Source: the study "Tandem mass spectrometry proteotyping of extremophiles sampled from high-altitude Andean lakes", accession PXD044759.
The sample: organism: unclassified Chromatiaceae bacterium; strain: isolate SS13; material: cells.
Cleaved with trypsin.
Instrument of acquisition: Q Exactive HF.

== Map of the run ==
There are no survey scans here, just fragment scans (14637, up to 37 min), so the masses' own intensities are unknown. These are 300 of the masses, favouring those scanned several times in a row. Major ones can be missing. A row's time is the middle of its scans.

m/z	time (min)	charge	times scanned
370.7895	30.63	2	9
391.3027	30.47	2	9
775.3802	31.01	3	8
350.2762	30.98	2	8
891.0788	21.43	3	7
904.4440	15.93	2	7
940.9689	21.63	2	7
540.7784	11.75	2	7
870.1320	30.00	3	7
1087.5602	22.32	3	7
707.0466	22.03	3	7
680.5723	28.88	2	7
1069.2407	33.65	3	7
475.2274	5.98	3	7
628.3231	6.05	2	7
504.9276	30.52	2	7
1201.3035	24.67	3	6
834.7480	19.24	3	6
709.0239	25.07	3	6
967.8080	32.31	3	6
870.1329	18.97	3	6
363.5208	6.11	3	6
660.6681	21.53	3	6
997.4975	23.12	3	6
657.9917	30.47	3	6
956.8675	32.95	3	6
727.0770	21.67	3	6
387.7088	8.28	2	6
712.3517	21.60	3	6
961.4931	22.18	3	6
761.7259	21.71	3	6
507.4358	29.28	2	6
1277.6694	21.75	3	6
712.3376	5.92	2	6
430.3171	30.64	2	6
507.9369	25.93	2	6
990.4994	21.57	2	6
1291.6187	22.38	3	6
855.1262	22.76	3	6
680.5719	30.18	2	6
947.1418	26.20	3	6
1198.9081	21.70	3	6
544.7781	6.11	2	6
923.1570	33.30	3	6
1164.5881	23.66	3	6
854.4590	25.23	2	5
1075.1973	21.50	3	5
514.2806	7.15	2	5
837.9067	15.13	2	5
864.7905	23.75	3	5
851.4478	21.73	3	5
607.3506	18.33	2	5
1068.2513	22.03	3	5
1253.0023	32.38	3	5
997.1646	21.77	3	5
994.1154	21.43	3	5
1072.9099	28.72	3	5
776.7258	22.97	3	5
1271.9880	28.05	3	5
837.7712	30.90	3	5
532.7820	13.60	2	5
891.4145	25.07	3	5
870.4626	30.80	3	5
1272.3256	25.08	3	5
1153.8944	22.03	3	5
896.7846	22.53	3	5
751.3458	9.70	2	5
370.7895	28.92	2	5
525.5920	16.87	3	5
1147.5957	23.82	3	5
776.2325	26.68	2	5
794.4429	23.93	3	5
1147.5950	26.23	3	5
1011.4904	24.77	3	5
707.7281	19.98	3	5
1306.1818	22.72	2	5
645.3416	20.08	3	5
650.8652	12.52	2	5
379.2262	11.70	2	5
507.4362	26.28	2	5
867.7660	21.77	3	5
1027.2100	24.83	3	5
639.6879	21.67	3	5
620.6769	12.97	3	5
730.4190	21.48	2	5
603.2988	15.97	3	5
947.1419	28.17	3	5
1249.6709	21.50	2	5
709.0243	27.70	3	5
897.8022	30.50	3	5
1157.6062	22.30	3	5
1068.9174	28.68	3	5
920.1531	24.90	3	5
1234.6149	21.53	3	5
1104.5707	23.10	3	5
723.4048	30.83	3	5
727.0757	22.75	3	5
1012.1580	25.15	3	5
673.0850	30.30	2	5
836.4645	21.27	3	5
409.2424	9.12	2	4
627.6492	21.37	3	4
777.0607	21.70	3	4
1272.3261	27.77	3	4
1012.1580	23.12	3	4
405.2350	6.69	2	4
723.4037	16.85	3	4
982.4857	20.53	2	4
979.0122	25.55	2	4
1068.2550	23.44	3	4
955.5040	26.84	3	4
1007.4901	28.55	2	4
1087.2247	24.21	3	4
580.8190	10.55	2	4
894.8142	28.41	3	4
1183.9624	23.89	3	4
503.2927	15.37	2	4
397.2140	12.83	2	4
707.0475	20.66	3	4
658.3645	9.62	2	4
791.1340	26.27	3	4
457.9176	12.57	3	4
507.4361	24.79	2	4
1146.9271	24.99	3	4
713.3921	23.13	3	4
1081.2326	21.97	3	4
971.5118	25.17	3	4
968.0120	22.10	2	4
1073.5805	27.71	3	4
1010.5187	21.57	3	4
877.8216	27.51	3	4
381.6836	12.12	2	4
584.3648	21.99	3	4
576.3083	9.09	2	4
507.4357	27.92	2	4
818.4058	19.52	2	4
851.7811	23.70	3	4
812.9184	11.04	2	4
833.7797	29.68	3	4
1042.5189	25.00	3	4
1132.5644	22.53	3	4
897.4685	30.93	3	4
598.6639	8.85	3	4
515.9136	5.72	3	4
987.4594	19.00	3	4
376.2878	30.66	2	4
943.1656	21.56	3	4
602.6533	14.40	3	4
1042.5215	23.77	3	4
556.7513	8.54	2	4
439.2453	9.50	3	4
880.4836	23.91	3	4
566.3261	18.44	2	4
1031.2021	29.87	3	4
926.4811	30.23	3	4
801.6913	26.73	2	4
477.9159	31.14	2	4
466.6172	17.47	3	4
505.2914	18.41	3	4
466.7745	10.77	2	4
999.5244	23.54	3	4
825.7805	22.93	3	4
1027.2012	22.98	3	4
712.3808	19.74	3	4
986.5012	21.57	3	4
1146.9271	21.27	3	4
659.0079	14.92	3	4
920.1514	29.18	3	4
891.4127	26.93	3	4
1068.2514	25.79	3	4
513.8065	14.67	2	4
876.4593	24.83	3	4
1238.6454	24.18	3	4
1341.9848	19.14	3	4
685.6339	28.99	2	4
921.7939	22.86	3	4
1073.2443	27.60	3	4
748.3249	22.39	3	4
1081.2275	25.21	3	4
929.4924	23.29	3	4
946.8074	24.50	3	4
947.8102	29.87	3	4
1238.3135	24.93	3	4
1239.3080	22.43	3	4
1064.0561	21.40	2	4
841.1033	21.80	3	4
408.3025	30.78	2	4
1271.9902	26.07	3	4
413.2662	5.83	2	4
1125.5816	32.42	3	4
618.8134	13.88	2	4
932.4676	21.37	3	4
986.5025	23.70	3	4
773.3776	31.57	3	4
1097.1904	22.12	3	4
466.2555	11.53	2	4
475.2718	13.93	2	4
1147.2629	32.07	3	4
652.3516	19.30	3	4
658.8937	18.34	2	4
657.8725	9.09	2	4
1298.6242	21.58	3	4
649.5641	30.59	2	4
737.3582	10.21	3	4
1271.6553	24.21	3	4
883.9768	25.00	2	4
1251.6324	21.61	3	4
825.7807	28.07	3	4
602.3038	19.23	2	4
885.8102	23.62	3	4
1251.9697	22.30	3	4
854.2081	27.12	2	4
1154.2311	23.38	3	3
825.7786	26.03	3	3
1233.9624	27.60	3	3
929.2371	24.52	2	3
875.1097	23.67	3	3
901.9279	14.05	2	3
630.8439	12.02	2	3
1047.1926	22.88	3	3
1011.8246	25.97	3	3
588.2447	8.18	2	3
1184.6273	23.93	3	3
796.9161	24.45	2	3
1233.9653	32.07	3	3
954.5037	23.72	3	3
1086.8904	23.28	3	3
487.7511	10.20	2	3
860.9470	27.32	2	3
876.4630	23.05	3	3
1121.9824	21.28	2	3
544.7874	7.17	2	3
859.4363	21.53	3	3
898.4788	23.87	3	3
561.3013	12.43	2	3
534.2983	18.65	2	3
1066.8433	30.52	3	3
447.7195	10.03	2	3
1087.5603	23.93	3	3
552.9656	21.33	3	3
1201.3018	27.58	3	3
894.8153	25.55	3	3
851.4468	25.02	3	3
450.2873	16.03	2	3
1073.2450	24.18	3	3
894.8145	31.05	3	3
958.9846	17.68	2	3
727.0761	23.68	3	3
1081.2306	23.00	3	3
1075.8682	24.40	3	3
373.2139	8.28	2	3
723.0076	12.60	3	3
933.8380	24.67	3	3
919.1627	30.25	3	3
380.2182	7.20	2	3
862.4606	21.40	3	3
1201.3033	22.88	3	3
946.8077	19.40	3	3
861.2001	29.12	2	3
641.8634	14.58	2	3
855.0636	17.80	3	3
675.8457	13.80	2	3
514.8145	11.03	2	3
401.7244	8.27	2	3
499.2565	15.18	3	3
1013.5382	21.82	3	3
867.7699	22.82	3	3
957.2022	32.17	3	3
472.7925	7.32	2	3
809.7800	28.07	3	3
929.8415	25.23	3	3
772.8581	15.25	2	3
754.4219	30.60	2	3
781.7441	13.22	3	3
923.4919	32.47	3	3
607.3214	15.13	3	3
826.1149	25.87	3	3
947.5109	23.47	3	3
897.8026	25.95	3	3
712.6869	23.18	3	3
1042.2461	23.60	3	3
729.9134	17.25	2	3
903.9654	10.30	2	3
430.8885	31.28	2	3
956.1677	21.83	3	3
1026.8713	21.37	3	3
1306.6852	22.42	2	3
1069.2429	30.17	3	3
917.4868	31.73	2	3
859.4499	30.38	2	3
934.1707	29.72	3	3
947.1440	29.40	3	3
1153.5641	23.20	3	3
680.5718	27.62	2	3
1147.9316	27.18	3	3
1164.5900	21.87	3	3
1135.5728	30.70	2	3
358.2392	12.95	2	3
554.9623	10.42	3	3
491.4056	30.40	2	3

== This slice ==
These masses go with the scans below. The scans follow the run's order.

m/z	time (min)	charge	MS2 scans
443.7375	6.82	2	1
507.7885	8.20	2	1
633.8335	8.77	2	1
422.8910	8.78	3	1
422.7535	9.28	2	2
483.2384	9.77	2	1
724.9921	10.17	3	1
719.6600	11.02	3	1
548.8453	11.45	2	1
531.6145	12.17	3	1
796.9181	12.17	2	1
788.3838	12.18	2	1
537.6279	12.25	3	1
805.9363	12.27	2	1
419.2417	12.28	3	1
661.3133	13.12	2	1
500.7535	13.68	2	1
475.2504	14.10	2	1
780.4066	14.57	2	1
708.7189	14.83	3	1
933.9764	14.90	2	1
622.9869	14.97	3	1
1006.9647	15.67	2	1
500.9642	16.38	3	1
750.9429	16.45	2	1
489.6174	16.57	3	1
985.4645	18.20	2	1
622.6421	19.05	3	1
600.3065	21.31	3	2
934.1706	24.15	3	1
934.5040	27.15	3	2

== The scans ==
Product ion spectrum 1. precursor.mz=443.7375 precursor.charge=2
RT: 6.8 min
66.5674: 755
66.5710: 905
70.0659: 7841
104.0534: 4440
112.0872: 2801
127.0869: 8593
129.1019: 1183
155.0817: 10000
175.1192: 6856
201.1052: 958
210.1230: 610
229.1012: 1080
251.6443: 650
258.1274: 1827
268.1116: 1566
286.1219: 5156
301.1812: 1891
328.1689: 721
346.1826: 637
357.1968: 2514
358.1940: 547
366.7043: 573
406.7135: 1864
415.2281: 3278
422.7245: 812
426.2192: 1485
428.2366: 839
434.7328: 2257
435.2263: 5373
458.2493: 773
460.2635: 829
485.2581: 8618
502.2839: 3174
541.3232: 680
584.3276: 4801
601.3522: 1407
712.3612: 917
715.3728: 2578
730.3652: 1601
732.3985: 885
Proposed peptide: GPMVGNRR
Match probability: 98%
Runners-up: none
Matched peaks: 70.07 Imm-P; 104.05 Imm-M; 112.09 Imm-R-NH3; 127.09 a2; 155.08 b2; 175.12 y1; 201.11 int(PM-CO); 229.10 int(PM); 251.64 y4++; 258.13 a3; 268.11 b3-H2O; 286.12 b3; 301.18 y5++; 328.17 int(PMV); 358.19 y6-NH3++; 366.70 y6++; 406.71 y7-NH3++; 415.23 y7++; 428.24 y3-NH3; 434.73 p-H2O++; 435.23 p-NH3++; 485.26 y4-NH3; 502.28 y4; 584.33 y5-NH3; 601.35 y5; 712.36 b7; 715.37 y6-NH3; 732.40 y6

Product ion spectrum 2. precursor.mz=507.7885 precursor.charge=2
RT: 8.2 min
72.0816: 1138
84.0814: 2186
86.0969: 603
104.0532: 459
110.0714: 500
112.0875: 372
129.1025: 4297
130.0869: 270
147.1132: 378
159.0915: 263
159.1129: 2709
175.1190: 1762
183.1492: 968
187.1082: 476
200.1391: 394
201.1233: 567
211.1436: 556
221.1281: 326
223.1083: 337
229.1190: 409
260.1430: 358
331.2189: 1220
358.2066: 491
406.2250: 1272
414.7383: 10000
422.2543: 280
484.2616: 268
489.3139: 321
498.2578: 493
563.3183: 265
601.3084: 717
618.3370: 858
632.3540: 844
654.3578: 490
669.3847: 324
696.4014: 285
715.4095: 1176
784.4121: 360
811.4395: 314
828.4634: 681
Proposed peptide: SVPISAERR
Match probability: 55%
Runners-up: something else (prob. 45%)
Matched peaks: 72.08 Imm-V; 86.10 Imm-L/I; 112.09 Imm-R-NH3; 159.11 a2; 175.12 y1; 183.15 int(PI-CO); 187.11 b2; 201.12 int(IS); 211.14 int(PI); 331.22 y2; 406.23 y7-NH3++; 414.74 y7++; 498.26 int(PISAE); 601.31 y5-NH3; 618.34 y5; 654.36 int(PISAER); 811.44 y7-NH3; 828.46 y7

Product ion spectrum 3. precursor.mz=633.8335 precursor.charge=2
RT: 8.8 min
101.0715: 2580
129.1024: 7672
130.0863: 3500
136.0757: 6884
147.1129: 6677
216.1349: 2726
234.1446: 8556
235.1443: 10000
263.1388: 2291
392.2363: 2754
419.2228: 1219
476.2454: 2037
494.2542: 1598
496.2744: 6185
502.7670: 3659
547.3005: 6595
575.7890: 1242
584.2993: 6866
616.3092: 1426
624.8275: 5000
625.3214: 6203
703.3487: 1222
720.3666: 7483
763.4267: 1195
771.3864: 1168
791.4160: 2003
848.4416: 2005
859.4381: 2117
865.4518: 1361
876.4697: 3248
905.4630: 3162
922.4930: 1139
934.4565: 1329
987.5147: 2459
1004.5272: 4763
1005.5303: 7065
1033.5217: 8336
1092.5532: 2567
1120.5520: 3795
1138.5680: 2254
Proposed peptide: VYQRPFGGQSK
Match probability: 99%
Runners-up: none
Matched peaks: 101.07 Imm-Q; 129.10 y1-H2O; 130.09 y1-NH3; 136.08 Imm-Y; 147.11 y1; 216.13 y2-H2O; 234.14 y2; 235.14 a2; 263.14 b2; 419.22 y4; 476.25 y5; 494.25 y9-NH3++; 502.77 y9++; 547.30 b4; 575.79 y10-NH3++; 584.30 y10++; 624.83 p-H2O++; 625.32 p-NH3++; 720.37 y7; 763.43 a6; 791.42 b6; 848.44 b7; 859.44 y8-NH3; 876.47 y8; 905.46 b8; 1004.53 y9; 1005.53 a9; 1033.52 b9; 1092.55 a10; 1120.55 b10

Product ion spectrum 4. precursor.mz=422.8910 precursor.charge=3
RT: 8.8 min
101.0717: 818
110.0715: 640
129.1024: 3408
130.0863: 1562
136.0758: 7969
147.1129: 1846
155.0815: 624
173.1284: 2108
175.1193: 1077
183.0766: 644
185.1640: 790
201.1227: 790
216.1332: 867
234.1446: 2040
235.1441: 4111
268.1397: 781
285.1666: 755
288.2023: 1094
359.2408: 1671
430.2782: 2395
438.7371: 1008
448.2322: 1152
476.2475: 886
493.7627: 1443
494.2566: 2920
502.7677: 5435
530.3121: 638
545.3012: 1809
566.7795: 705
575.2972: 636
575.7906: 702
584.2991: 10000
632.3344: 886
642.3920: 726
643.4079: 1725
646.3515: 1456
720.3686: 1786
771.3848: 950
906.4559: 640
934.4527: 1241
Same neutral mass as scan 3, in a different charge state and at about the same time. Recurring here: scan 3's y1, y2, y5, y7, y9++ and y10++.
Proposed peptide: VYQRPFGGQSK
Match probability: 99%
Runners-up: none
Matched peaks: 101.07 Imm-Q; 129.10 y1-H2O; 130.09 y1-NH3; 136.08 Imm-Y; 147.11 y1; 216.13 y2-H2O; 234.14 y2; 235.14 a2; 285.17 int(QR); 438.74 y8++; 448.23 int(YQR); 476.25 y5; 493.76 y9-H2O++; 494.26 y9-NH3++; 502.77 y9++; 575.30 y10-H2O++; 575.79 y10-NH3++; 584.30 y10++; 720.37 y7

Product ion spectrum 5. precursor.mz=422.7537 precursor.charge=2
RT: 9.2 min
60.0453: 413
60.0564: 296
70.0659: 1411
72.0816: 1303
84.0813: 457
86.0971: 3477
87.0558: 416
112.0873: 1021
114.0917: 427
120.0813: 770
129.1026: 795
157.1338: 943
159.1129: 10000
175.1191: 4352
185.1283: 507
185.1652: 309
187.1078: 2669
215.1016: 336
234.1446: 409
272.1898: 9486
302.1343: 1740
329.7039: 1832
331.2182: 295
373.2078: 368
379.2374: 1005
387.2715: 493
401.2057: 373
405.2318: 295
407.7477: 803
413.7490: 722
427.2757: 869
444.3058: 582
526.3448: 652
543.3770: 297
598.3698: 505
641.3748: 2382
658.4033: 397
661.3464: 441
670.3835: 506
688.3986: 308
Proposed peptide: SVDVLRR
Match probability: 85%
Runners-up: something else (prob. 15%)
Matched peaks: 60.05 a1; 72.08 Imm-V; 86.10 Imm-L/I; 112.09 Imm-R-NH3; 159.11 a2; 175.12 y1; 187.11 b2; 215.10 int(VD); 272.19 y4++; 302.13 b3; 329.70 y5++; 331.22 y2; 373.21 a4; 379.24 y6++; 401.21 b4; 413.75 p-H2O++; 427.28 y3-NH3; 444.31 y3; 526.34 y4-NH3; 543.38 y4; 641.37 y5-NH3; 658.40 y5; 670.38 b6

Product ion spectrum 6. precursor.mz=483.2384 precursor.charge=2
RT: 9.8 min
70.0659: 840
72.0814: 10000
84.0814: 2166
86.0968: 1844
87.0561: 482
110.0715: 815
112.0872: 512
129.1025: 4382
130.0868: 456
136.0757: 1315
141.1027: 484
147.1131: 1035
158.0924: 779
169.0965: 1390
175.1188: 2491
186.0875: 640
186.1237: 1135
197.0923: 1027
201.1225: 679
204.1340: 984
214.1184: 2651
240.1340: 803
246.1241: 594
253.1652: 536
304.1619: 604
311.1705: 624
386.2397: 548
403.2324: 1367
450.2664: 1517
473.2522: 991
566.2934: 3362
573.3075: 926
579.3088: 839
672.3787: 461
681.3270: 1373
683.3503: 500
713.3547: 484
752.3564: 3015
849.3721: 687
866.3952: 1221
Proposed peptide: VNADYVER
Match probability: 99%
Runners-up: none
Matched peaks: 72.08 Imm-V; 87.06 Imm-N; 112.09 Imm-R-NH3; 136.08 Imm-Y; 158.09 y1-NH3; 175.12 y1; 186.09 int(NA); 186.12 a2; 197.09 b2-NH3; 214.12 b2; 304.16 y2; 403.23 y3; 566.29 y4; 681.33 y5; 752.36 y6; 849.37 y7-NH3; 866.40 y7

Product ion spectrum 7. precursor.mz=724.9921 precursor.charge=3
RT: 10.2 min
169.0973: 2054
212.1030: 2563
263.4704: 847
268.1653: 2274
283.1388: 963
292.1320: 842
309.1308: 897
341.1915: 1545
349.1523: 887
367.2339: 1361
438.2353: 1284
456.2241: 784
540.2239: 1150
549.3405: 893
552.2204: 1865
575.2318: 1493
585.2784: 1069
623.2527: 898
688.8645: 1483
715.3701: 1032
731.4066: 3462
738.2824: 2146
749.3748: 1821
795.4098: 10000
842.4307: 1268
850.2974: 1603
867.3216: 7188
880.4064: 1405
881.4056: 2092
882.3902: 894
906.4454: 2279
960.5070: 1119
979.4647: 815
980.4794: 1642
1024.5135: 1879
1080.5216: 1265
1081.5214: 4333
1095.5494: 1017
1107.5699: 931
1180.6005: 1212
Proposed peptide: NGHNEADEPNATQPLM(ox)YQK
Match probability: 99%
Runners-up: none
Matched peaks: 212.10 int(PN); 283.14 int(PNA); 292.13 int(YQ); 309.13 b3; 438.24 y3; 552.22 b5; 575.23 b11++; 623.25 b6; 731.41 y6-CH4SO; 738.28 b7; 795.41 y6; 850.30 b8-NH3; 867.32 b8; 906.45 y7-NH3; 1024.51 y8; 1095.55 y9

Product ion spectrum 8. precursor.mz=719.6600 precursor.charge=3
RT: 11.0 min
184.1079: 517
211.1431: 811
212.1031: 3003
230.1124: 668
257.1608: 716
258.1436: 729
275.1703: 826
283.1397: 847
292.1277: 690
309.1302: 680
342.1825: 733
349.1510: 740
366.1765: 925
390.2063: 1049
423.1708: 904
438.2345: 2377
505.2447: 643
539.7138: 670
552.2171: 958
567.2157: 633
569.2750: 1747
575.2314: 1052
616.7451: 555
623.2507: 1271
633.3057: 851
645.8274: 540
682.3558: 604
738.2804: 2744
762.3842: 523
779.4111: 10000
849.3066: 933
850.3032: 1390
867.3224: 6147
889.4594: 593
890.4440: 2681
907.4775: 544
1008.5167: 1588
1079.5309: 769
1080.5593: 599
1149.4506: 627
Against scan 7, this peptide measures about 16.00 Da lighter. Recurring here: that scan's b3, b5, b6, b7, b8, b11++ and y3. Shifted by that mass: that scan's y6 to 779.41, y8 to 1008.52.
Proposed peptide: NGHNEADEPNATQPLMYQK
Match probability: 99%
Runners-up: none
Matched peaks: 184.11 int(PN-CO); 211.14 int(PL); 212.10 int(PN); 230.11 int(TQ); 257.16 y2-H2O; 258.14 y2-NH3; 275.17 y2; 283.14 int(PNA); 292.13 int(YQ); 309.13 b3; 342.18 int(PLM); 390.21 y6++; 423.17 b4; 438.23 y3; 505.24 int(PLMY); 539.71 b10++; 552.22 b5; 569.28 y4; 575.23 b11++; 616.75 b12-H2O++; 623.25 b6; 633.31 int(PLMYQ); 645.83 y11++; 682.36 y5; 738.28 b7; 762.38 y6-NH3; 779.41 y6; 849.31 b8-H2O; 850.30 b8-NH3; 867.32 b8; 890.44 y7-NH3; 907.48 y7; 1008.52 y8; 1149.45 b11

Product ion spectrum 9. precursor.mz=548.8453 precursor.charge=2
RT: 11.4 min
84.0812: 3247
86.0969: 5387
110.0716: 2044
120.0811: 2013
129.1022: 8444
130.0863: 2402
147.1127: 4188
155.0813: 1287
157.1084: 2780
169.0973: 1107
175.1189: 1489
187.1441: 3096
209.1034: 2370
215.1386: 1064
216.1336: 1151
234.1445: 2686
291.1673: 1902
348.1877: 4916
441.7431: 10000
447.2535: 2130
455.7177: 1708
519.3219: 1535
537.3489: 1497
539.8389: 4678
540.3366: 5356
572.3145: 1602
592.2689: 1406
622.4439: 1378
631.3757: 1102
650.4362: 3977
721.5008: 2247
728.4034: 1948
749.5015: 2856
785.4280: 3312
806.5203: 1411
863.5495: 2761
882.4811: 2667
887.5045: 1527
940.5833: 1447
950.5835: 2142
Proposed peptide: RPLVAIVGGSK
Match probability: 99%
Runners-up: none
Matched peaks: 84.08 Imm-K-NH3; 86.10 Imm-L/I; 129.10 y1-H2O; 130.09 y1-NH3; 147.11 y1; 216.13 y2-H2O; 234.14 y2; 291.17 y3; 348.19 y4; 447.25 y5; 537.35 b5; 539.84 p-H2O++; 540.34 p-NH3++; 622.44 a6; 631.38 y7; 650.44 b6; 749.50 b7; 806.52 b8; 863.55 b9; 940.58 y10; 950.58 b10

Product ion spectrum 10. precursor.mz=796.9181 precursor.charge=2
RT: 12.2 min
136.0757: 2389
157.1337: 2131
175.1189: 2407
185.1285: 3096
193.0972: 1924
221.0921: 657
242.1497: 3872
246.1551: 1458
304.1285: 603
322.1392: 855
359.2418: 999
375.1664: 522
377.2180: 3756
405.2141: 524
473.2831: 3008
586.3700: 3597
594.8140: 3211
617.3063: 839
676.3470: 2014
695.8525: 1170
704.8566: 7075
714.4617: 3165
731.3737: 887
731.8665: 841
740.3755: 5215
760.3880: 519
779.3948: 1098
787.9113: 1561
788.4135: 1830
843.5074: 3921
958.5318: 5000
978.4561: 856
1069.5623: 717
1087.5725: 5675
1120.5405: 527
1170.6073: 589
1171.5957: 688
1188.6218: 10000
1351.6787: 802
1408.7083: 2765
Proposed peptide: LAGYTEDEKLNIAR
Match probability: 99%
Runners-up: none
Matched peaks: 136.08 Imm-Y; 157.13 a2; 175.12 y1; 185.13 b2; 193.10 int(GY-CO); 221.09 int(GY); 242.15 b3; 246.16 y2; 304.13 int(GYT-H2O); 322.14 int(GYT); 359.24 y3; 377.22 a4; 405.21 b4; 473.28 y4; 586.37 y5; 594.81 y10++; 676.35 y11++; 695.85 y12-H2O++; 704.86 y12++; 714.46 y6; 731.37 y13-H2O++; 731.87 y13-NH3++; 740.38 y13++; 787.91 p-H2O++; 788.41 p-H2O++ isotope; 843.51 y7; 958.53 y8; 1069.56 y9-H2O; 1087.57 y9; 1170.61 y10-H2O; 1171.60 y10-NH3; 1188.62 y10; 1351.68 y11; 1408.71 y12

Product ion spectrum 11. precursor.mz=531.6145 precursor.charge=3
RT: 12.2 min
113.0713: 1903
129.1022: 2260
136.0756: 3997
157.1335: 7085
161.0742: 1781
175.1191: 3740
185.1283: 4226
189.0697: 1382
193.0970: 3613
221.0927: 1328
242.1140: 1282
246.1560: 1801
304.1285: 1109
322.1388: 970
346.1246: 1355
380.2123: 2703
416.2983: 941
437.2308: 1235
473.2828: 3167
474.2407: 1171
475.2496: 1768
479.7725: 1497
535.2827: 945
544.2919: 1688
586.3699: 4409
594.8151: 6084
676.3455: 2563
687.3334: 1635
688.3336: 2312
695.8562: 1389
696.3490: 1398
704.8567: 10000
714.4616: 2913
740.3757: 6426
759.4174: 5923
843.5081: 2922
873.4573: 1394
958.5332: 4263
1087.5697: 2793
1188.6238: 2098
Same neutral mass as scan 10, at another charge and at about the same time. The peaks in common include that scan's y7, y8, y9, y10, y10++, y11++, y12++ and y13++.
Proposed peptide: LAGYTEDEKLNIAR
Match probability: 99%
Runners-up: none
Matched peaks: 136.08 Imm-Y; 157.13 a2; 175.12 y1; 185.13 b2; 193.10 int(GY-CO); 221.09 int(GY); 246.16 y2; 304.13 int(GYT-H2O); 322.14 int(GYT); 346.12 int(TED); 473.28 y4; 479.77 y8++; 535.28 y9-H2O++; 544.29 y9++; 586.37 y5; 594.82 y10++; 676.35 y11++; 695.86 y12-H2O++; 696.35 y12-NH3++; 704.86 y12++; 714.46 y6; 740.38 y13++; 843.51 y7; 958.53 y8; 1087.57 y9; 1188.62 y10

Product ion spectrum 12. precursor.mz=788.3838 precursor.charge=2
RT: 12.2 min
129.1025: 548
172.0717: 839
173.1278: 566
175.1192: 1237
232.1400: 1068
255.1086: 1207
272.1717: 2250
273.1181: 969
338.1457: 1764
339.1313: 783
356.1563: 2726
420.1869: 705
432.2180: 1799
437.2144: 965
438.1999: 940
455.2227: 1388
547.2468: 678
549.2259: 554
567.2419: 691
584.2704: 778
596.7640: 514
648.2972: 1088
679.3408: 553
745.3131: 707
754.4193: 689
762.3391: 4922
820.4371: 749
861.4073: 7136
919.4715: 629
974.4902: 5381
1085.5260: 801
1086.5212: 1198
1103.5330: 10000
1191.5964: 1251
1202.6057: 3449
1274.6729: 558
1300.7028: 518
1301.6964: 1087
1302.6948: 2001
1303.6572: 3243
Proposed peptide: NGTTVEIVNTDAEGR
Match probability: 99%
Runners-up: none
Matched peaks: 172.07 b2; 175.12 y1; 232.14 y2; 255.11 b3-H2O; 273.12 b3; 356.16 b4-H2O; 432.22 y4; 455.22 b5-H2O; 547.25 y5; 584.27 b6-H2O; 648.30 y6; 745.31 y7-NH3; 762.34 y7; 861.41 y8; 974.49 y9; 1085.53 y10-H2O; 1103.53 y10; 1202.61 y11; 1303.66 y12

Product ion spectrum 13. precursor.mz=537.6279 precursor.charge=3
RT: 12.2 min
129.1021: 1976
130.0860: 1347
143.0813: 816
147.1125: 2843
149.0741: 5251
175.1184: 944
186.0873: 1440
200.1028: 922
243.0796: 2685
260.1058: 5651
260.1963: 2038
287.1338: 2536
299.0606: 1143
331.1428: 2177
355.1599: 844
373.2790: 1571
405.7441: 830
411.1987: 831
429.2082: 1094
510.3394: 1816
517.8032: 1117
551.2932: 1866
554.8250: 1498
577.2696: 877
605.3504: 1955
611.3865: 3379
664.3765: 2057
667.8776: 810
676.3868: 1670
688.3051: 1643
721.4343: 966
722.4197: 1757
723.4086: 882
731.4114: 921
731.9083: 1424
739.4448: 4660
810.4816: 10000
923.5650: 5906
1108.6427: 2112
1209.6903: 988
Proposed peptide: MQAATGQLAQTHLLK
Match probability: 99%
Runners-up: none
Matched peaks: 129.10 y1-H2O; 130.09 y1-NH3; 143.08 int(AA); 147.11 y1; 186.09 int(GQ); 200.10 int(QA); 243.08 b2-NH3; 260.11 b2; 260.20 y2; 287.13 int(TGQ); 331.14 b3; 373.28 y3; 405.74 y7++; 510.34 y4; 517.80 y9-NH3++; 554.83 y10++; 605.35 y11++; 611.39 y5; 667.88 y13-NH3++; 676.39 y13++; 688.31 b7; 721.43 y6-H2O; 722.42 y6-NH3; 731.41 y14-H2O++; 731.91 y14-NH3++; 739.44 y6; 810.48 y7; 923.57 y8; 1108.64 y10; 1209.69 y11

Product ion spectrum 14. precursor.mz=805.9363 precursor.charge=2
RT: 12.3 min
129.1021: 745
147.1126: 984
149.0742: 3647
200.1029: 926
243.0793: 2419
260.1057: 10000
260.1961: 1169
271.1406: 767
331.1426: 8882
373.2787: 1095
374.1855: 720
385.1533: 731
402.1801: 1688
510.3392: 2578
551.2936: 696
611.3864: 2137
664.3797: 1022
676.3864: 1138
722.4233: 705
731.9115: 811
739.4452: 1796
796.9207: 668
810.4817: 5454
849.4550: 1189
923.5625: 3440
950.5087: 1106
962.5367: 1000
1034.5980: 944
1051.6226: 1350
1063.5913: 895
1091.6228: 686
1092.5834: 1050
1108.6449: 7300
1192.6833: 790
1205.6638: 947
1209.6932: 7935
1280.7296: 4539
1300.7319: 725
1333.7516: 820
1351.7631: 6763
The same neutral mass as scan 13, at another charge and at about the same time. Recurring here: scan 13's y4, y5, y6, y7, y8, y10, y11 and y13++.
Proposed peptide: MQAATGQLAQTHLLK
Match probability: 99%
Runners-up: none
Matched peaks: 129.10 y1-H2O; 147.11 y1; 200.10 int(QA); 243.08 b2-NH3; 260.11 b2; 260.20 y2; 271.14 int(QAA); 331.14 b3; 373.28 y3; 374.19 a4; 385.15 b4-NH3; 402.18 b4; 510.34 y4; 611.39 y5; 676.39 y13++; 722.42 y6-NH3; 739.45 y6; 810.48 y7; 923.56 y8; 1034.60 y9-NH3; 1051.62 y9; 1091.62 y10-NH3; 1108.64 y10; 1209.69 y11; 1280.73 y12; 1333.75 y13-H2O; 1351.76 y13

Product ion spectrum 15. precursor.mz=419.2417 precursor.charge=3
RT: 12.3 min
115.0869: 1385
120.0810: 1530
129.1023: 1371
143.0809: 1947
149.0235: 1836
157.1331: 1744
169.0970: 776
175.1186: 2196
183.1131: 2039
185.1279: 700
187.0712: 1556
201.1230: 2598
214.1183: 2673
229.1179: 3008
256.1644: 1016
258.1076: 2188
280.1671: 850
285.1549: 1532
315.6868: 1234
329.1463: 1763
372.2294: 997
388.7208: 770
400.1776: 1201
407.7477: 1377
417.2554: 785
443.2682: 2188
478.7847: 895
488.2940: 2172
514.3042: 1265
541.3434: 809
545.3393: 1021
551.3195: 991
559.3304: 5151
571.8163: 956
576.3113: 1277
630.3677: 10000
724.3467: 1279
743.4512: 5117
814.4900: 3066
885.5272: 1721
Proposed peptide: LDAAAALAAANKR
Match probability: 99%
Runners-up: none
Matched peaks: 115.09 int(AA-CO); 143.08 int(AA); 157.13 int(AL-CO); 175.12 y1; 185.13 int(AL); 187.07 int(DA); 201.12 a2; 214.12 int(AAA); 229.12 b2; 256.16 int(AAL); 258.11 int(DAA); 280.17 y5++; 285.15 int(AAAA); 315.69 y6++; 329.15 int(DAAA); 372.23 y7++; 407.75 y8++; 417.26 y3; 443.27 y9++; 478.78 y10++; 488.29 y4; 514.30 y11++; 559.33 y5; 571.82 y12++; 630.37 y6; 743.45 y7; 814.49 y8; 885.53 y9

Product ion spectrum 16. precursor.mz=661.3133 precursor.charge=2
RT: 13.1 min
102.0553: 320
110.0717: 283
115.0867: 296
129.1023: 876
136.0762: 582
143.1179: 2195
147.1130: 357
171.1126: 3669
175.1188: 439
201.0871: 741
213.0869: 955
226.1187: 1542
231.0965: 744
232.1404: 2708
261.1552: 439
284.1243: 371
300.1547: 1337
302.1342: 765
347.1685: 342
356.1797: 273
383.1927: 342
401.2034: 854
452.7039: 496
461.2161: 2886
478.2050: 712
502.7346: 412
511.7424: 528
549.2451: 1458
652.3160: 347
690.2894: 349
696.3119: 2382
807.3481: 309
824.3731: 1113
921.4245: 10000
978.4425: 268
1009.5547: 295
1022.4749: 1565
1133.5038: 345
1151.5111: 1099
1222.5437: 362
Proposed peptide: VAETPQFAMDGR
Match probability: 99%
Runners-up: none
Matched peaks: 102.06 Imm-E; 143.12 a2; 171.11 b2; 175.12 y1; 201.09 int(AE); 213.09 int(ET-H2O); 226.12 int(PQ); 231.10 int(ET); 232.14 y2; 284.12 int(AET-H2O); 300.15 b3; 302.13 int(AET); 347.17 y3; 383.19 b4-H2O; 401.20 b4; 452.70 y8-NH3++; 461.22 y8++; 478.21 y4; 502.73 y9-H2O++; 511.74 y9++; 549.25 y5; 652.32 p-H2O++; 690.29 int(PQFAMD); 696.31 y6; 807.35 y7-NH3; 824.37 y7; 921.42 y8; 1022.47 y9; 1133.50 y10-H2O; 1151.51 y10; 1222.54 y11

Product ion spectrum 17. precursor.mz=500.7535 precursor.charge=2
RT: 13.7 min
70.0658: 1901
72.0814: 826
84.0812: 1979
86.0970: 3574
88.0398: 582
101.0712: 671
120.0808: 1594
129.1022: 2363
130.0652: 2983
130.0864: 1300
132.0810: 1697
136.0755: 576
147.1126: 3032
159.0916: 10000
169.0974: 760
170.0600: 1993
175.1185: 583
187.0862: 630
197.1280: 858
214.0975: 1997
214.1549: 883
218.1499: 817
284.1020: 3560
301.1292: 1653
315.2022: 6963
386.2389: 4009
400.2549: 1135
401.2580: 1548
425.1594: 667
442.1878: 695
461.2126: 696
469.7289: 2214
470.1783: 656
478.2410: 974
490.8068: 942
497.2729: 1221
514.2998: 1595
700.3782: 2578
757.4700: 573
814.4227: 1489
Proposed peptide: WNWQAPAK
Match probability: 99%
Runners-up: none
Matched peaks: 70.07 Imm-P; 84.08 Imm-K-NH3; 101.07 Imm-Q; 129.10 y1-H2O; 130.09 y1-NH3; 147.11 y1; 159.09 Imm-W; 169.10 int(AP); 218.15 y2; 284.10 b2-NH3; 301.13 b2; 315.20 y3; 386.24 y4; 470.18 b3-NH3; 497.27 y5-NH3; 514.30 y5; 700.38 y6; 814.42 y7

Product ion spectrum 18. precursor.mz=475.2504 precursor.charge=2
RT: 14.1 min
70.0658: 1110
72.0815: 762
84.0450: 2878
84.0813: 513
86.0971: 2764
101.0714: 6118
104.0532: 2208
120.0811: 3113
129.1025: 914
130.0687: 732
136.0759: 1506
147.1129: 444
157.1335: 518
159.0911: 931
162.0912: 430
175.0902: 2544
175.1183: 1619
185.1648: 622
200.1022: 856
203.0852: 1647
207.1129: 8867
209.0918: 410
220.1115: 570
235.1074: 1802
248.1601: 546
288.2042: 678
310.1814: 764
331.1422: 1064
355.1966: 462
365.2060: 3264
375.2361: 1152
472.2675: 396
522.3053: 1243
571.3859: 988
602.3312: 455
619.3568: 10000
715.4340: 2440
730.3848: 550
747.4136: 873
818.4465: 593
Proposed peptide: MAQPFSLR
Match probability: 99%
Runners-up: none
Matched peaks: 70.07 Imm-P; 84.05 Imm-Q-NH3; 86.10 Imm-L/I; 101.07 Imm-Q; 104.05 Imm-M; 120.08 Imm-F; 175.09 a2; 175.12 y1; 200.10 int(AQ); 203.09 b2; 207.11 int(FS-CO); 235.11 int(FS); 288.20 y2; 310.18 y5++; 331.14 b3; 365.21 y6-H2O++; 375.24 y3; 522.31 y4; 602.33 y5-NH3; 619.36 y5; 730.38 y6-NH3; 747.41 y6; 818.45 y7

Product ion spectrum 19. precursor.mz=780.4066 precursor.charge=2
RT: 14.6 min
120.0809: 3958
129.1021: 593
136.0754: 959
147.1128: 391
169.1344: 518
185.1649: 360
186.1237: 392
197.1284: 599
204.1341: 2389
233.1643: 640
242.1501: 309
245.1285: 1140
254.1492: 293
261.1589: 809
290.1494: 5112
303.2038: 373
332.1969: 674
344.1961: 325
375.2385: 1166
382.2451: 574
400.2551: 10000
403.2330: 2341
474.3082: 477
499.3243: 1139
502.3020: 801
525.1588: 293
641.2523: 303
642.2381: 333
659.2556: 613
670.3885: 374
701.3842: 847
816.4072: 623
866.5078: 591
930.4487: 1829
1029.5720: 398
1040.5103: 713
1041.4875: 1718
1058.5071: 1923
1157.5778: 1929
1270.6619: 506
Proposed peptide: AAFLVQNDSDVPVGK
Match probability: 99%
Runners-up: none
Matched peaks: 120.08 Imm-F; 129.10 y1-H2O; 147.11 y1; 169.13 int(VP-CO); 186.12 y2-H2O; 197.13 int(VP); 204.13 y2; 233.16 int(FL-CO); 254.15 int(PVG); 261.16 int(FL); 290.15 b3; 303.20 y3; 332.20 int(AFL); 375.24 a4; 382.25 y4-H2O; 400.26 y4; 403.23 b4; 474.31 a5; 499.32 y5; 502.30 b5; 701.38 y7; 816.41 y8; 930.45 y9; 1041.49 y10-NH3; 1058.51 y10; 1157.58 y11; 1270.66 y12

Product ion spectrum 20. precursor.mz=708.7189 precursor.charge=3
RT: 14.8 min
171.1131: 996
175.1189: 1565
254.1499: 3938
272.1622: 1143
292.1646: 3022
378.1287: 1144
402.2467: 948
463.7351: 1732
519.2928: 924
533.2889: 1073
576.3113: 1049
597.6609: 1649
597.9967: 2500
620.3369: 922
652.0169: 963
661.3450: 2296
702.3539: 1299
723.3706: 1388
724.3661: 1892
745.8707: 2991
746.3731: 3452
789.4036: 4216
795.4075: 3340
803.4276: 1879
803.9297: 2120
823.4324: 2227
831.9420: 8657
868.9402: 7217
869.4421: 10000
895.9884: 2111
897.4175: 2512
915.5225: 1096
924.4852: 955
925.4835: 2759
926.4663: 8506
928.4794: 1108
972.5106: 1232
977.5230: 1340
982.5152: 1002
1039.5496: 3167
Proposed peptide: VAYKGPIENIIHQQMGGLR
Match probability: 99%
Runners-up: none
Matched peaks: 171.11 b2; 175.12 y1; 292.16 int(YK); 402.25 y4; 463.74 y8++; 519.29 b5; 533.29 y5; 597.66 y16+++; 598.00 y16+++ isotope; 652.02 y17+++; 661.35 y6; 789.40 y7; 803.43 y14++; 803.93 y14++ isotope; 823.43 y15-NH3++; 831.94 y15++; 895.99 y16++; 926.47 y8; 972.51 b9; 977.52 y17++; 1039.55 y9

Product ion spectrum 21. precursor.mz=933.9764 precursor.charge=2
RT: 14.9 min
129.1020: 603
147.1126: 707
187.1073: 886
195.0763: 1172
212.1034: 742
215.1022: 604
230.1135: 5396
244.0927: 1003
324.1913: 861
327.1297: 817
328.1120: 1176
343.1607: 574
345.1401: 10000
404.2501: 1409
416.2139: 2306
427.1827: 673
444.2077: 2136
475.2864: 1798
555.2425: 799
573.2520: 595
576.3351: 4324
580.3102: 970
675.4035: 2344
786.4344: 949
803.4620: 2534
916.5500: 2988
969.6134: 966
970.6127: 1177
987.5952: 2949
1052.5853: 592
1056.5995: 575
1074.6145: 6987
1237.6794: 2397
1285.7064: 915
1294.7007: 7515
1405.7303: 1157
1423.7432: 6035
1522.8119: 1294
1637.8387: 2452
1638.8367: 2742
Proposed peptide: TQDVEGYSALQVTAGTVK
Match probability: 99%
Runners-up: none
Matched peaks: 129.10 y1-H2O; 147.11 y1; 187.11 int(DV-CO); 212.10 b2-H2O; 215.10 int(DV); 230.11 b2; 244.09 int(QD); 327.13 b3-H2O; 328.11 b3-NH3; 343.16 int(QDV); 345.14 b3; 404.25 y4; 416.21 a4; 427.18 b4-NH3; 444.21 b4; 475.29 y5; 555.24 b5-H2O; 573.25 b5; 576.34 y6; 675.40 y7; 786.43 y8-NH3; 803.46 y8; 916.55 y9; 1056.60 y11-H2O; 1074.61 y11; 1237.68 y12; 1294.70 y13; 1405.73 y14-H2O; 1423.74 y14; 1522.81 y15; 1637.84 y16; 1638.84 y16 isotope

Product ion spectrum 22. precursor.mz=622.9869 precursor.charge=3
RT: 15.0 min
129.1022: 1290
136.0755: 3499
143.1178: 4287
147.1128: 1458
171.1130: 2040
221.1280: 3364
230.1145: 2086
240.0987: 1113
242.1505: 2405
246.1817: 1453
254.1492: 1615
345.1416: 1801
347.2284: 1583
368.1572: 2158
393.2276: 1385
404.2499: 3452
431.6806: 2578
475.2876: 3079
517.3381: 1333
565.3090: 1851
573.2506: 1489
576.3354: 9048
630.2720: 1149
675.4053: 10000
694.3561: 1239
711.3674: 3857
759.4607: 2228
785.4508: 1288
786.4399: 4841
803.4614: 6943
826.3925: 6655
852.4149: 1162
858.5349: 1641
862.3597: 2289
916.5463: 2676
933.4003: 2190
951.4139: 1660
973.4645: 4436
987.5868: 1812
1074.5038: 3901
The same neutral mass as scan 21, at another charge and at about the same time. The peaks in common include that scan's b5, y1, y4, y5, y6, y7, y8 and y9.
Proposed peptide: TQDVEGYSALQVTAGTVK
Match probability: 99%
Runners-up: none
Matched peaks: 129.10 y1-H2O; 136.08 Imm-Y; 147.11 y1; 230.11 b2; 242.15 int(LQ); 246.18 y2; 345.14 b3; 347.23 y3; 393.23 y8-H2O++; 404.25 y4; 475.29 y5; 573.25 b5; 576.34 y6; 630.27 b6; 675.41 y7; 785.45 y8-H2O; 786.44 y8-NH3; 803.46 y8; 862.36 b8-H2O; 916.55 y9; 933.40 b9-H2O; 951.41 b9; 987.59 y10

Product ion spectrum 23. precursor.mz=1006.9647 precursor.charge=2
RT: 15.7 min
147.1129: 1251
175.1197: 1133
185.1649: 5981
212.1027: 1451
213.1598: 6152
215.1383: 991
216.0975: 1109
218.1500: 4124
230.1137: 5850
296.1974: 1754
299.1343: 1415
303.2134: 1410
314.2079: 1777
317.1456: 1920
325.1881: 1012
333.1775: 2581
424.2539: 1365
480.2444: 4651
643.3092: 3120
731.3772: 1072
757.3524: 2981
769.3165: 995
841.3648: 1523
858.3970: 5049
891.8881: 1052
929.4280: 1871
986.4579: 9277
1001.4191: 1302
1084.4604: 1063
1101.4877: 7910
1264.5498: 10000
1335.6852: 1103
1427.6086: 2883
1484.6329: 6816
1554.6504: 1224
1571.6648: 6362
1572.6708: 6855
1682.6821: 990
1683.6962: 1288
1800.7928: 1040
Proposed peptide: VLTQSGYYDGATNYFDAK
Match probability: 99%
Runners-up: none
Matched peaks: 147.11 y1; 185.16 a2; 212.10 int(TQ-H2O); 213.16 b2; 215.14 int(LT); 216.10 int(QS); 218.15 y2; 230.11 int(TQ); 296.20 b3-H2O; 299.13 int(TQS-H2O); 314.21 b3; 317.15 int(TQS); 333.18 y3; 424.25 b4-H2O; 480.24 y4; 643.31 y5; 731.38 b7-H2O; 757.35 y6; 841.36 y7-NH3; 858.40 y7; 891.89 y16-H2O++; 929.43 y8; 986.46 y9; 1084.46 y10-NH3; 1101.49 y10; 1264.55 y11; 1427.61 y12; 1484.63 y13; 1554.65 y14-NH3; 1571.66 y14; 1572.67 y14 isotope

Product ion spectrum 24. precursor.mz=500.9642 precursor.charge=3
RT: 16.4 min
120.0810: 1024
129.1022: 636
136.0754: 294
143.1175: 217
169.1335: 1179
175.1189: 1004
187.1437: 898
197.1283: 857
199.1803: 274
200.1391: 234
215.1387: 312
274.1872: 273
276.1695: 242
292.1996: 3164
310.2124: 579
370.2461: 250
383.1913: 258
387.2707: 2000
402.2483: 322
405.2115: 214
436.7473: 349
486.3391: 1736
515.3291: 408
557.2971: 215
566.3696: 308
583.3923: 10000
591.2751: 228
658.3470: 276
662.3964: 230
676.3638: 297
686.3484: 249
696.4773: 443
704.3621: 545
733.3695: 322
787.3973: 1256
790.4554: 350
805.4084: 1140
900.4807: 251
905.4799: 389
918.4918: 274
Proposed peptide: FKEEGLTLPVLVR
Match probability: 99%
Runners-up: none
Matched peaks: 120.08 Imm-F; 169.13 int(PV-CO); 175.12 y1; 187.14 int(LT-CO); 197.13 int(PV); 215.14 int(LT); 274.19 y2; 276.17 b2; 292.20 y5++; 310.21 int(LPV); 370.25 y3-NH3; 387.27 y3; 405.21 b3; 486.34 y4; 566.37 y5-NH3; 583.39 y5; 591.28 b5; 676.36 a6; 686.35 b6-H2O; 696.48 y6; 704.36 b6; 787.40 b7-H2O; 805.41 b7; 900.48 b8-H2O; 918.49 b8

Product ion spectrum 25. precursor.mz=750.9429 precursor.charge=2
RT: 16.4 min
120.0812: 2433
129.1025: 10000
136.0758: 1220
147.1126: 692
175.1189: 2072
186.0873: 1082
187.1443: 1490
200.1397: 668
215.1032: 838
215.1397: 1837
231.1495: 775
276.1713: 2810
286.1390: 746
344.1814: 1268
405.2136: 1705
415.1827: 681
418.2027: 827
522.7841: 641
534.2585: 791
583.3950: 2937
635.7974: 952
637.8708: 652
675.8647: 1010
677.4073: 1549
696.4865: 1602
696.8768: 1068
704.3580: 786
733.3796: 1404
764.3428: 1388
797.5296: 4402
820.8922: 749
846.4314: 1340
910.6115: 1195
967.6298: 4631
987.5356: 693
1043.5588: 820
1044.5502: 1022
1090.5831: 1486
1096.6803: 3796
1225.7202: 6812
Same neutral mass as scan 24, at another charge and at about the same time. Recurring here: scan 24's b2, b3, b6, y1, y5 and y6.
Proposed peptide: FKEEGLTLPVLVR
Match probability: 99%
Runners-up: none
Matched peaks: 120.08 Imm-F; 175.12 y1; 187.14 int(LT-CO); 215.14 int(LT); 276.17 b2; 405.21 b3; 534.26 b4; 583.40 y5; 677.41 y12++; 696.49 y6; 704.36 b6; 797.53 y7; 910.61 y8; 967.63 y9; 1096.68 y10; 1225.72 y11

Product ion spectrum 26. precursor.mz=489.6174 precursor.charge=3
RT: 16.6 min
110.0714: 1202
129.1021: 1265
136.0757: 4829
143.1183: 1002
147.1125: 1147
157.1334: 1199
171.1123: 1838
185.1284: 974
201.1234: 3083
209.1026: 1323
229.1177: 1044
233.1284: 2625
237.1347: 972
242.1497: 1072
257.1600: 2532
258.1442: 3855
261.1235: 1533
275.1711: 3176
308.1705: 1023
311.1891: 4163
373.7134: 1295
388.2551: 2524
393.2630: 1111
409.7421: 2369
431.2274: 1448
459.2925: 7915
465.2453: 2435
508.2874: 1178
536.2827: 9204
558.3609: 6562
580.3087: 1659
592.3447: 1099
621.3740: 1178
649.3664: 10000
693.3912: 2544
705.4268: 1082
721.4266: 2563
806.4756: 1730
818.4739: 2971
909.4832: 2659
Proposed peptide: DLVHAIPYVAIQK
Match probability: 99%
Runners-up: none
Matched peaks: 110.07 Imm-H; 129.10 y1-H2O; 136.08 Imm-Y; 143.12 int(VA-CO); 147.11 y1; 157.13 int(AI-CO); 171.11 int(VA); 185.13 int(AI); 201.12 a2; 209.10 int(HA); 229.12 b2; 233.13 b4++; 237.13 int(VH); 242.15 int(IQ); 257.16 y2-H2O; 258.14 y2-NH3; 261.12 int(PY); 275.17 y2; 308.17 int(VHA); 373.71 b7++; 388.26 y3; 409.74 y7++; 431.23 int(PYVA); 459.29 y4; 465.25 b4; 508.29 a5; 536.28 b5; 558.36 y5; 621.37 a6; 649.37 b6; 721.43 y6; 818.47 y7; 909.48 b8

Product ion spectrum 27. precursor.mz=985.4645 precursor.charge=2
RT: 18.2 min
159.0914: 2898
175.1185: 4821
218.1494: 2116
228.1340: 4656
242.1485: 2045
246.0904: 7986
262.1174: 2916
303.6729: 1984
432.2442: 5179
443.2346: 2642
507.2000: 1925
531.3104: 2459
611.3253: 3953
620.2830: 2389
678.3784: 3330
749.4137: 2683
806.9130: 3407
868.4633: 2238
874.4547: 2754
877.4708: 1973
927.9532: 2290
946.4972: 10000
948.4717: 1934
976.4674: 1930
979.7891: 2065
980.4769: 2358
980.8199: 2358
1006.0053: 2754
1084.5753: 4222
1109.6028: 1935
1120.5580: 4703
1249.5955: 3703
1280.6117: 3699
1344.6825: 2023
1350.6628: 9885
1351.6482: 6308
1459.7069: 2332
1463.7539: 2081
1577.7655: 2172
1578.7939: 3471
Proposed peptide: MNFNLTEDQQAFVDVAK
Match probability: 90%
Runners-up: none
Matched peaks: 218.15 y2; 246.09 b2; 432.24 y4; 507.20 b4; 531.31 y5; 620.28 b5; 678.38 y6; 749.41 y7; 877.47 y8; 976.47 p-H2O++; 1120.56 y10; 1249.60 y11; 1350.66 y12; 1577.77 y14

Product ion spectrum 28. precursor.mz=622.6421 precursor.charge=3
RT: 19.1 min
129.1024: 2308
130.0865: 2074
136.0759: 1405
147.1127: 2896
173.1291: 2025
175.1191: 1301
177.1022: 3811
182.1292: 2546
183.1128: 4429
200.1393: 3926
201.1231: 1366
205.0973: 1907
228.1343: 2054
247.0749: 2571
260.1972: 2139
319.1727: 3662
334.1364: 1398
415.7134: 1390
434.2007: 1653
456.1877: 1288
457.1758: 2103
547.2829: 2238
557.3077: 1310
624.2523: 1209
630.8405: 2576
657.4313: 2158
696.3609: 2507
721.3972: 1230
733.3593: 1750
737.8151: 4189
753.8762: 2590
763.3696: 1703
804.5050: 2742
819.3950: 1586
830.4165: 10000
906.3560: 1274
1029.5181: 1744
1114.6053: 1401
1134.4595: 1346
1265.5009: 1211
Proposed peptide: QVMDMFGDHFGLNIIK with an M+1 precursor
Match probability: 99%
Runners-up: none
Matched peaks: 129.10 y1-H2O; 130.09 y1-NH3; 147.11 y1; 177.10 int(FG-CO); 200.14 a2; 205.10 int(FG); 228.13 b2; 247.07 int(MD); 260.20 y2; 456.19 b4-H2O; 457.18 b4-NH3; 557.31 y10++; 624.25 b11-H2O++; 630.84 y11++; 657.43 y6; 696.36 y12++; 737.82 b13-H2O++; 753.88 y13++; 804.51 y7; 819.40 y14++; 906.36 b8-H2O; 1265.50 b11

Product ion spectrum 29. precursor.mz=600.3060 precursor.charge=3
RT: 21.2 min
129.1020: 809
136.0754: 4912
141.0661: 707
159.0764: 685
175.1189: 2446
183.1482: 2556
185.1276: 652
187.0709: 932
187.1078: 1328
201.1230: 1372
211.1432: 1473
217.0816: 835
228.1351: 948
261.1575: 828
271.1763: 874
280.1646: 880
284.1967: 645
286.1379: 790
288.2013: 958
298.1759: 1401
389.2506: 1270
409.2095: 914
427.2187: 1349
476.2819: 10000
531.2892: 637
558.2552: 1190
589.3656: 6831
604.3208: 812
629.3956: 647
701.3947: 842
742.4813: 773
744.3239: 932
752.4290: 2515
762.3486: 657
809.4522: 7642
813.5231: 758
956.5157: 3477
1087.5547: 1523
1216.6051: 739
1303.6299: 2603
Proposed peptide: ADVPLSEMFGYISTLR
Match probability: 99%
Runners-up: none
Matched peaks: 136.08 Imm-Y; 159.08 a2; 175.12 y1; 183.15 int(PL-CO); 187.07 b2; 201.12 int(LS); 211.14 int(PL); 217.08 int(SE); 271.18 y2-NH3; 280.16 int(PLS-H2O); 286.14 b3; 288.20 y2; 298.18 int(PLS); 389.25 y3; 427.22 int(PLSE); 476.28 y4; 558.26 int(PLSEM); 589.37 y5; 752.43 y6; 809.45 y7; 956.52 y8; 1087.55 y9; 1216.61 y10; 1303.63 y11

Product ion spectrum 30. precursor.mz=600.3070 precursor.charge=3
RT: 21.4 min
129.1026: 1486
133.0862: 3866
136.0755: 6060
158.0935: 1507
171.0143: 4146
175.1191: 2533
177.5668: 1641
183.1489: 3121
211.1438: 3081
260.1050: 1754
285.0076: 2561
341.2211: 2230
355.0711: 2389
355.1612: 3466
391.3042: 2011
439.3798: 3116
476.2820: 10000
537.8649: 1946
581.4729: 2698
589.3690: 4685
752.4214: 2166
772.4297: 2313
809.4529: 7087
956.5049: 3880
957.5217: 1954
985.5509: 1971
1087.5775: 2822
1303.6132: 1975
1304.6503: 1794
The same precursor as scan 29 and at about the same time. Recurring here: that scan's y1, y4, y5, y6, y7, y8, y9 and y11.
Proposed peptide: ADVPLSEMFGYISTLR
Match probability: 99%
Runners-up: none
Matched peaks: 136.08 Imm-Y; 158.09 y1-NH3; 175.12 y1; 183.15 int(PL-CO); 211.14 int(PL); 476.28 y4; 589.37 y5; 752.42 y6; 809.45 y7; 956.50 y8; 1087.58 y9; 1303.61 y11

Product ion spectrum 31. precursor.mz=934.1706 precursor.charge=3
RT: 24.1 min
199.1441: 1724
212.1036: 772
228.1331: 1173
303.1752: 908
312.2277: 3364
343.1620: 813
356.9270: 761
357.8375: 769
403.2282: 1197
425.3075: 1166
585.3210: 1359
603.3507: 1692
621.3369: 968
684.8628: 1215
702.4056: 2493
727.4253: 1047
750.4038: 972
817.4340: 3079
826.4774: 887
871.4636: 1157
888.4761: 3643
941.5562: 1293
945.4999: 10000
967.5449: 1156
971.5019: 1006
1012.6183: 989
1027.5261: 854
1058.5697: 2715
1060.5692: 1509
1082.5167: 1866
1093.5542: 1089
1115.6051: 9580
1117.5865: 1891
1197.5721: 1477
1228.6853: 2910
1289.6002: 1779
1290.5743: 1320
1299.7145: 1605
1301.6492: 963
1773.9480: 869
Proposed peptide: VVVIGGGMVGTNAAQM(ox)ALGLGADVTVLDR
Match probability: 45%
Runners-up: VVVIGGGM(ox)VGTNAAQMALGLGADVTVLDR (prob. 45%)
Matched peaks (best match): 199.14 b2; 228.13 int(IGG); 312.23 int(VVI); 343.16 int(GADV); 403.23 y3; 603.35 y5; 702.41 y6; 817.43 y7; 871.46 y8-NH3; 888.48 y8; 945.50 y9; 1058.57 y10; 1115.61 y11; 1228.69 y12; 1299.71 y13; 1301.65 y27++

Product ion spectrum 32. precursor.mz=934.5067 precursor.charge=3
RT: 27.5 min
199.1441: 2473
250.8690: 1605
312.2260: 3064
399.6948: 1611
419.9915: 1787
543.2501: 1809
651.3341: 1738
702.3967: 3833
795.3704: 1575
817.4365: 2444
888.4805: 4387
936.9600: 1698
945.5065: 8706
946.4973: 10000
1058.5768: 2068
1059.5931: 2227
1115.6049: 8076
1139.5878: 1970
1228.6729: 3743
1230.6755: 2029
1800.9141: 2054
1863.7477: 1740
Proposed peptide: VVVIGGGMVGTNAAQM(ox)ALGLGADVTVLDR with an M+1 precursor
Match probability: 45%
Runners-up: VVVIGGGM(ox)VGTNAAQMALGLGADVTVLDR with an M+1 precursor (prob. 40%); something else (prob. 15%)
Matched peaks (best match): 199.14 b2; 312.23 int(VVI); 817.44 y7; 888.48 y8; 945.51 y9; 1058.58 y10; 1115.60 y11; 1228.67 y12

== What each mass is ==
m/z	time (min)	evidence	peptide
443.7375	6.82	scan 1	GPMVGNRR
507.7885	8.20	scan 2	SVPISAERR (uncertain)
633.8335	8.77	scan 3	VYQRPFGGQSK
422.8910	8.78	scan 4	VYQRPFGGQSK
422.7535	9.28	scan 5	SVDVLRR
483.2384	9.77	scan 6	VNADYVER
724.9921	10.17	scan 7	NGHNEADEPNATQPLM(ox)YQK
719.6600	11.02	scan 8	NGHNEADEPNATQPLMYQK
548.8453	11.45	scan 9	RPLVAIVGGSK
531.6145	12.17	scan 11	LAGYTEDEKLNIAR
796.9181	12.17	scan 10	LAGYTEDEKLNIAR
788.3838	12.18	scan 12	NGTTVEIVNTDAEGR
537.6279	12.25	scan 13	MQAATGQLAQTHLLK
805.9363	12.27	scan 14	MQAATGQLAQTHLLK
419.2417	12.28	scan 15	LDAAAALAAANKR
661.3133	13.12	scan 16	VAETPQFAMDGR
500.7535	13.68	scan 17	WNWQAPAK
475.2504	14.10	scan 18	MAQPFSLR
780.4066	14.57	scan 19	AAFLVQNDSDVPVGK
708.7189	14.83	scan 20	VAYKGPIENIIHQQMGGLR
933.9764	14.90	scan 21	TQDVEGYSALQVTAGTVK
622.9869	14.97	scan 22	TQDVEGYSALQVTAGTVK
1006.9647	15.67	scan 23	VLTQSGYYDGATNYFDAK
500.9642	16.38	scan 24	FKEEGLTLPVLVR
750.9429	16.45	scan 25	FKEEGLTLPVLVR
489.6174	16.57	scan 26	DLVHAIPYVAIQK
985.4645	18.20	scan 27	MNFNLTEDQQAFVDVAK
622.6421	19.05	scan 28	QVMDMFGDHFGLNIIK with an M+1 precursor
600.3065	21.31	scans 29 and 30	ADVPLSEMFGYISTLR
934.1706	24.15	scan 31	VVVIGGGMVGTNAAQM(ox)ALGLGADVTVLDR (site uncertain)
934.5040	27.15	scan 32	VVVIGGGMVGTNAAQM(ox)ALGLGADVTVLDR with an M+1 precursor (site uncertain)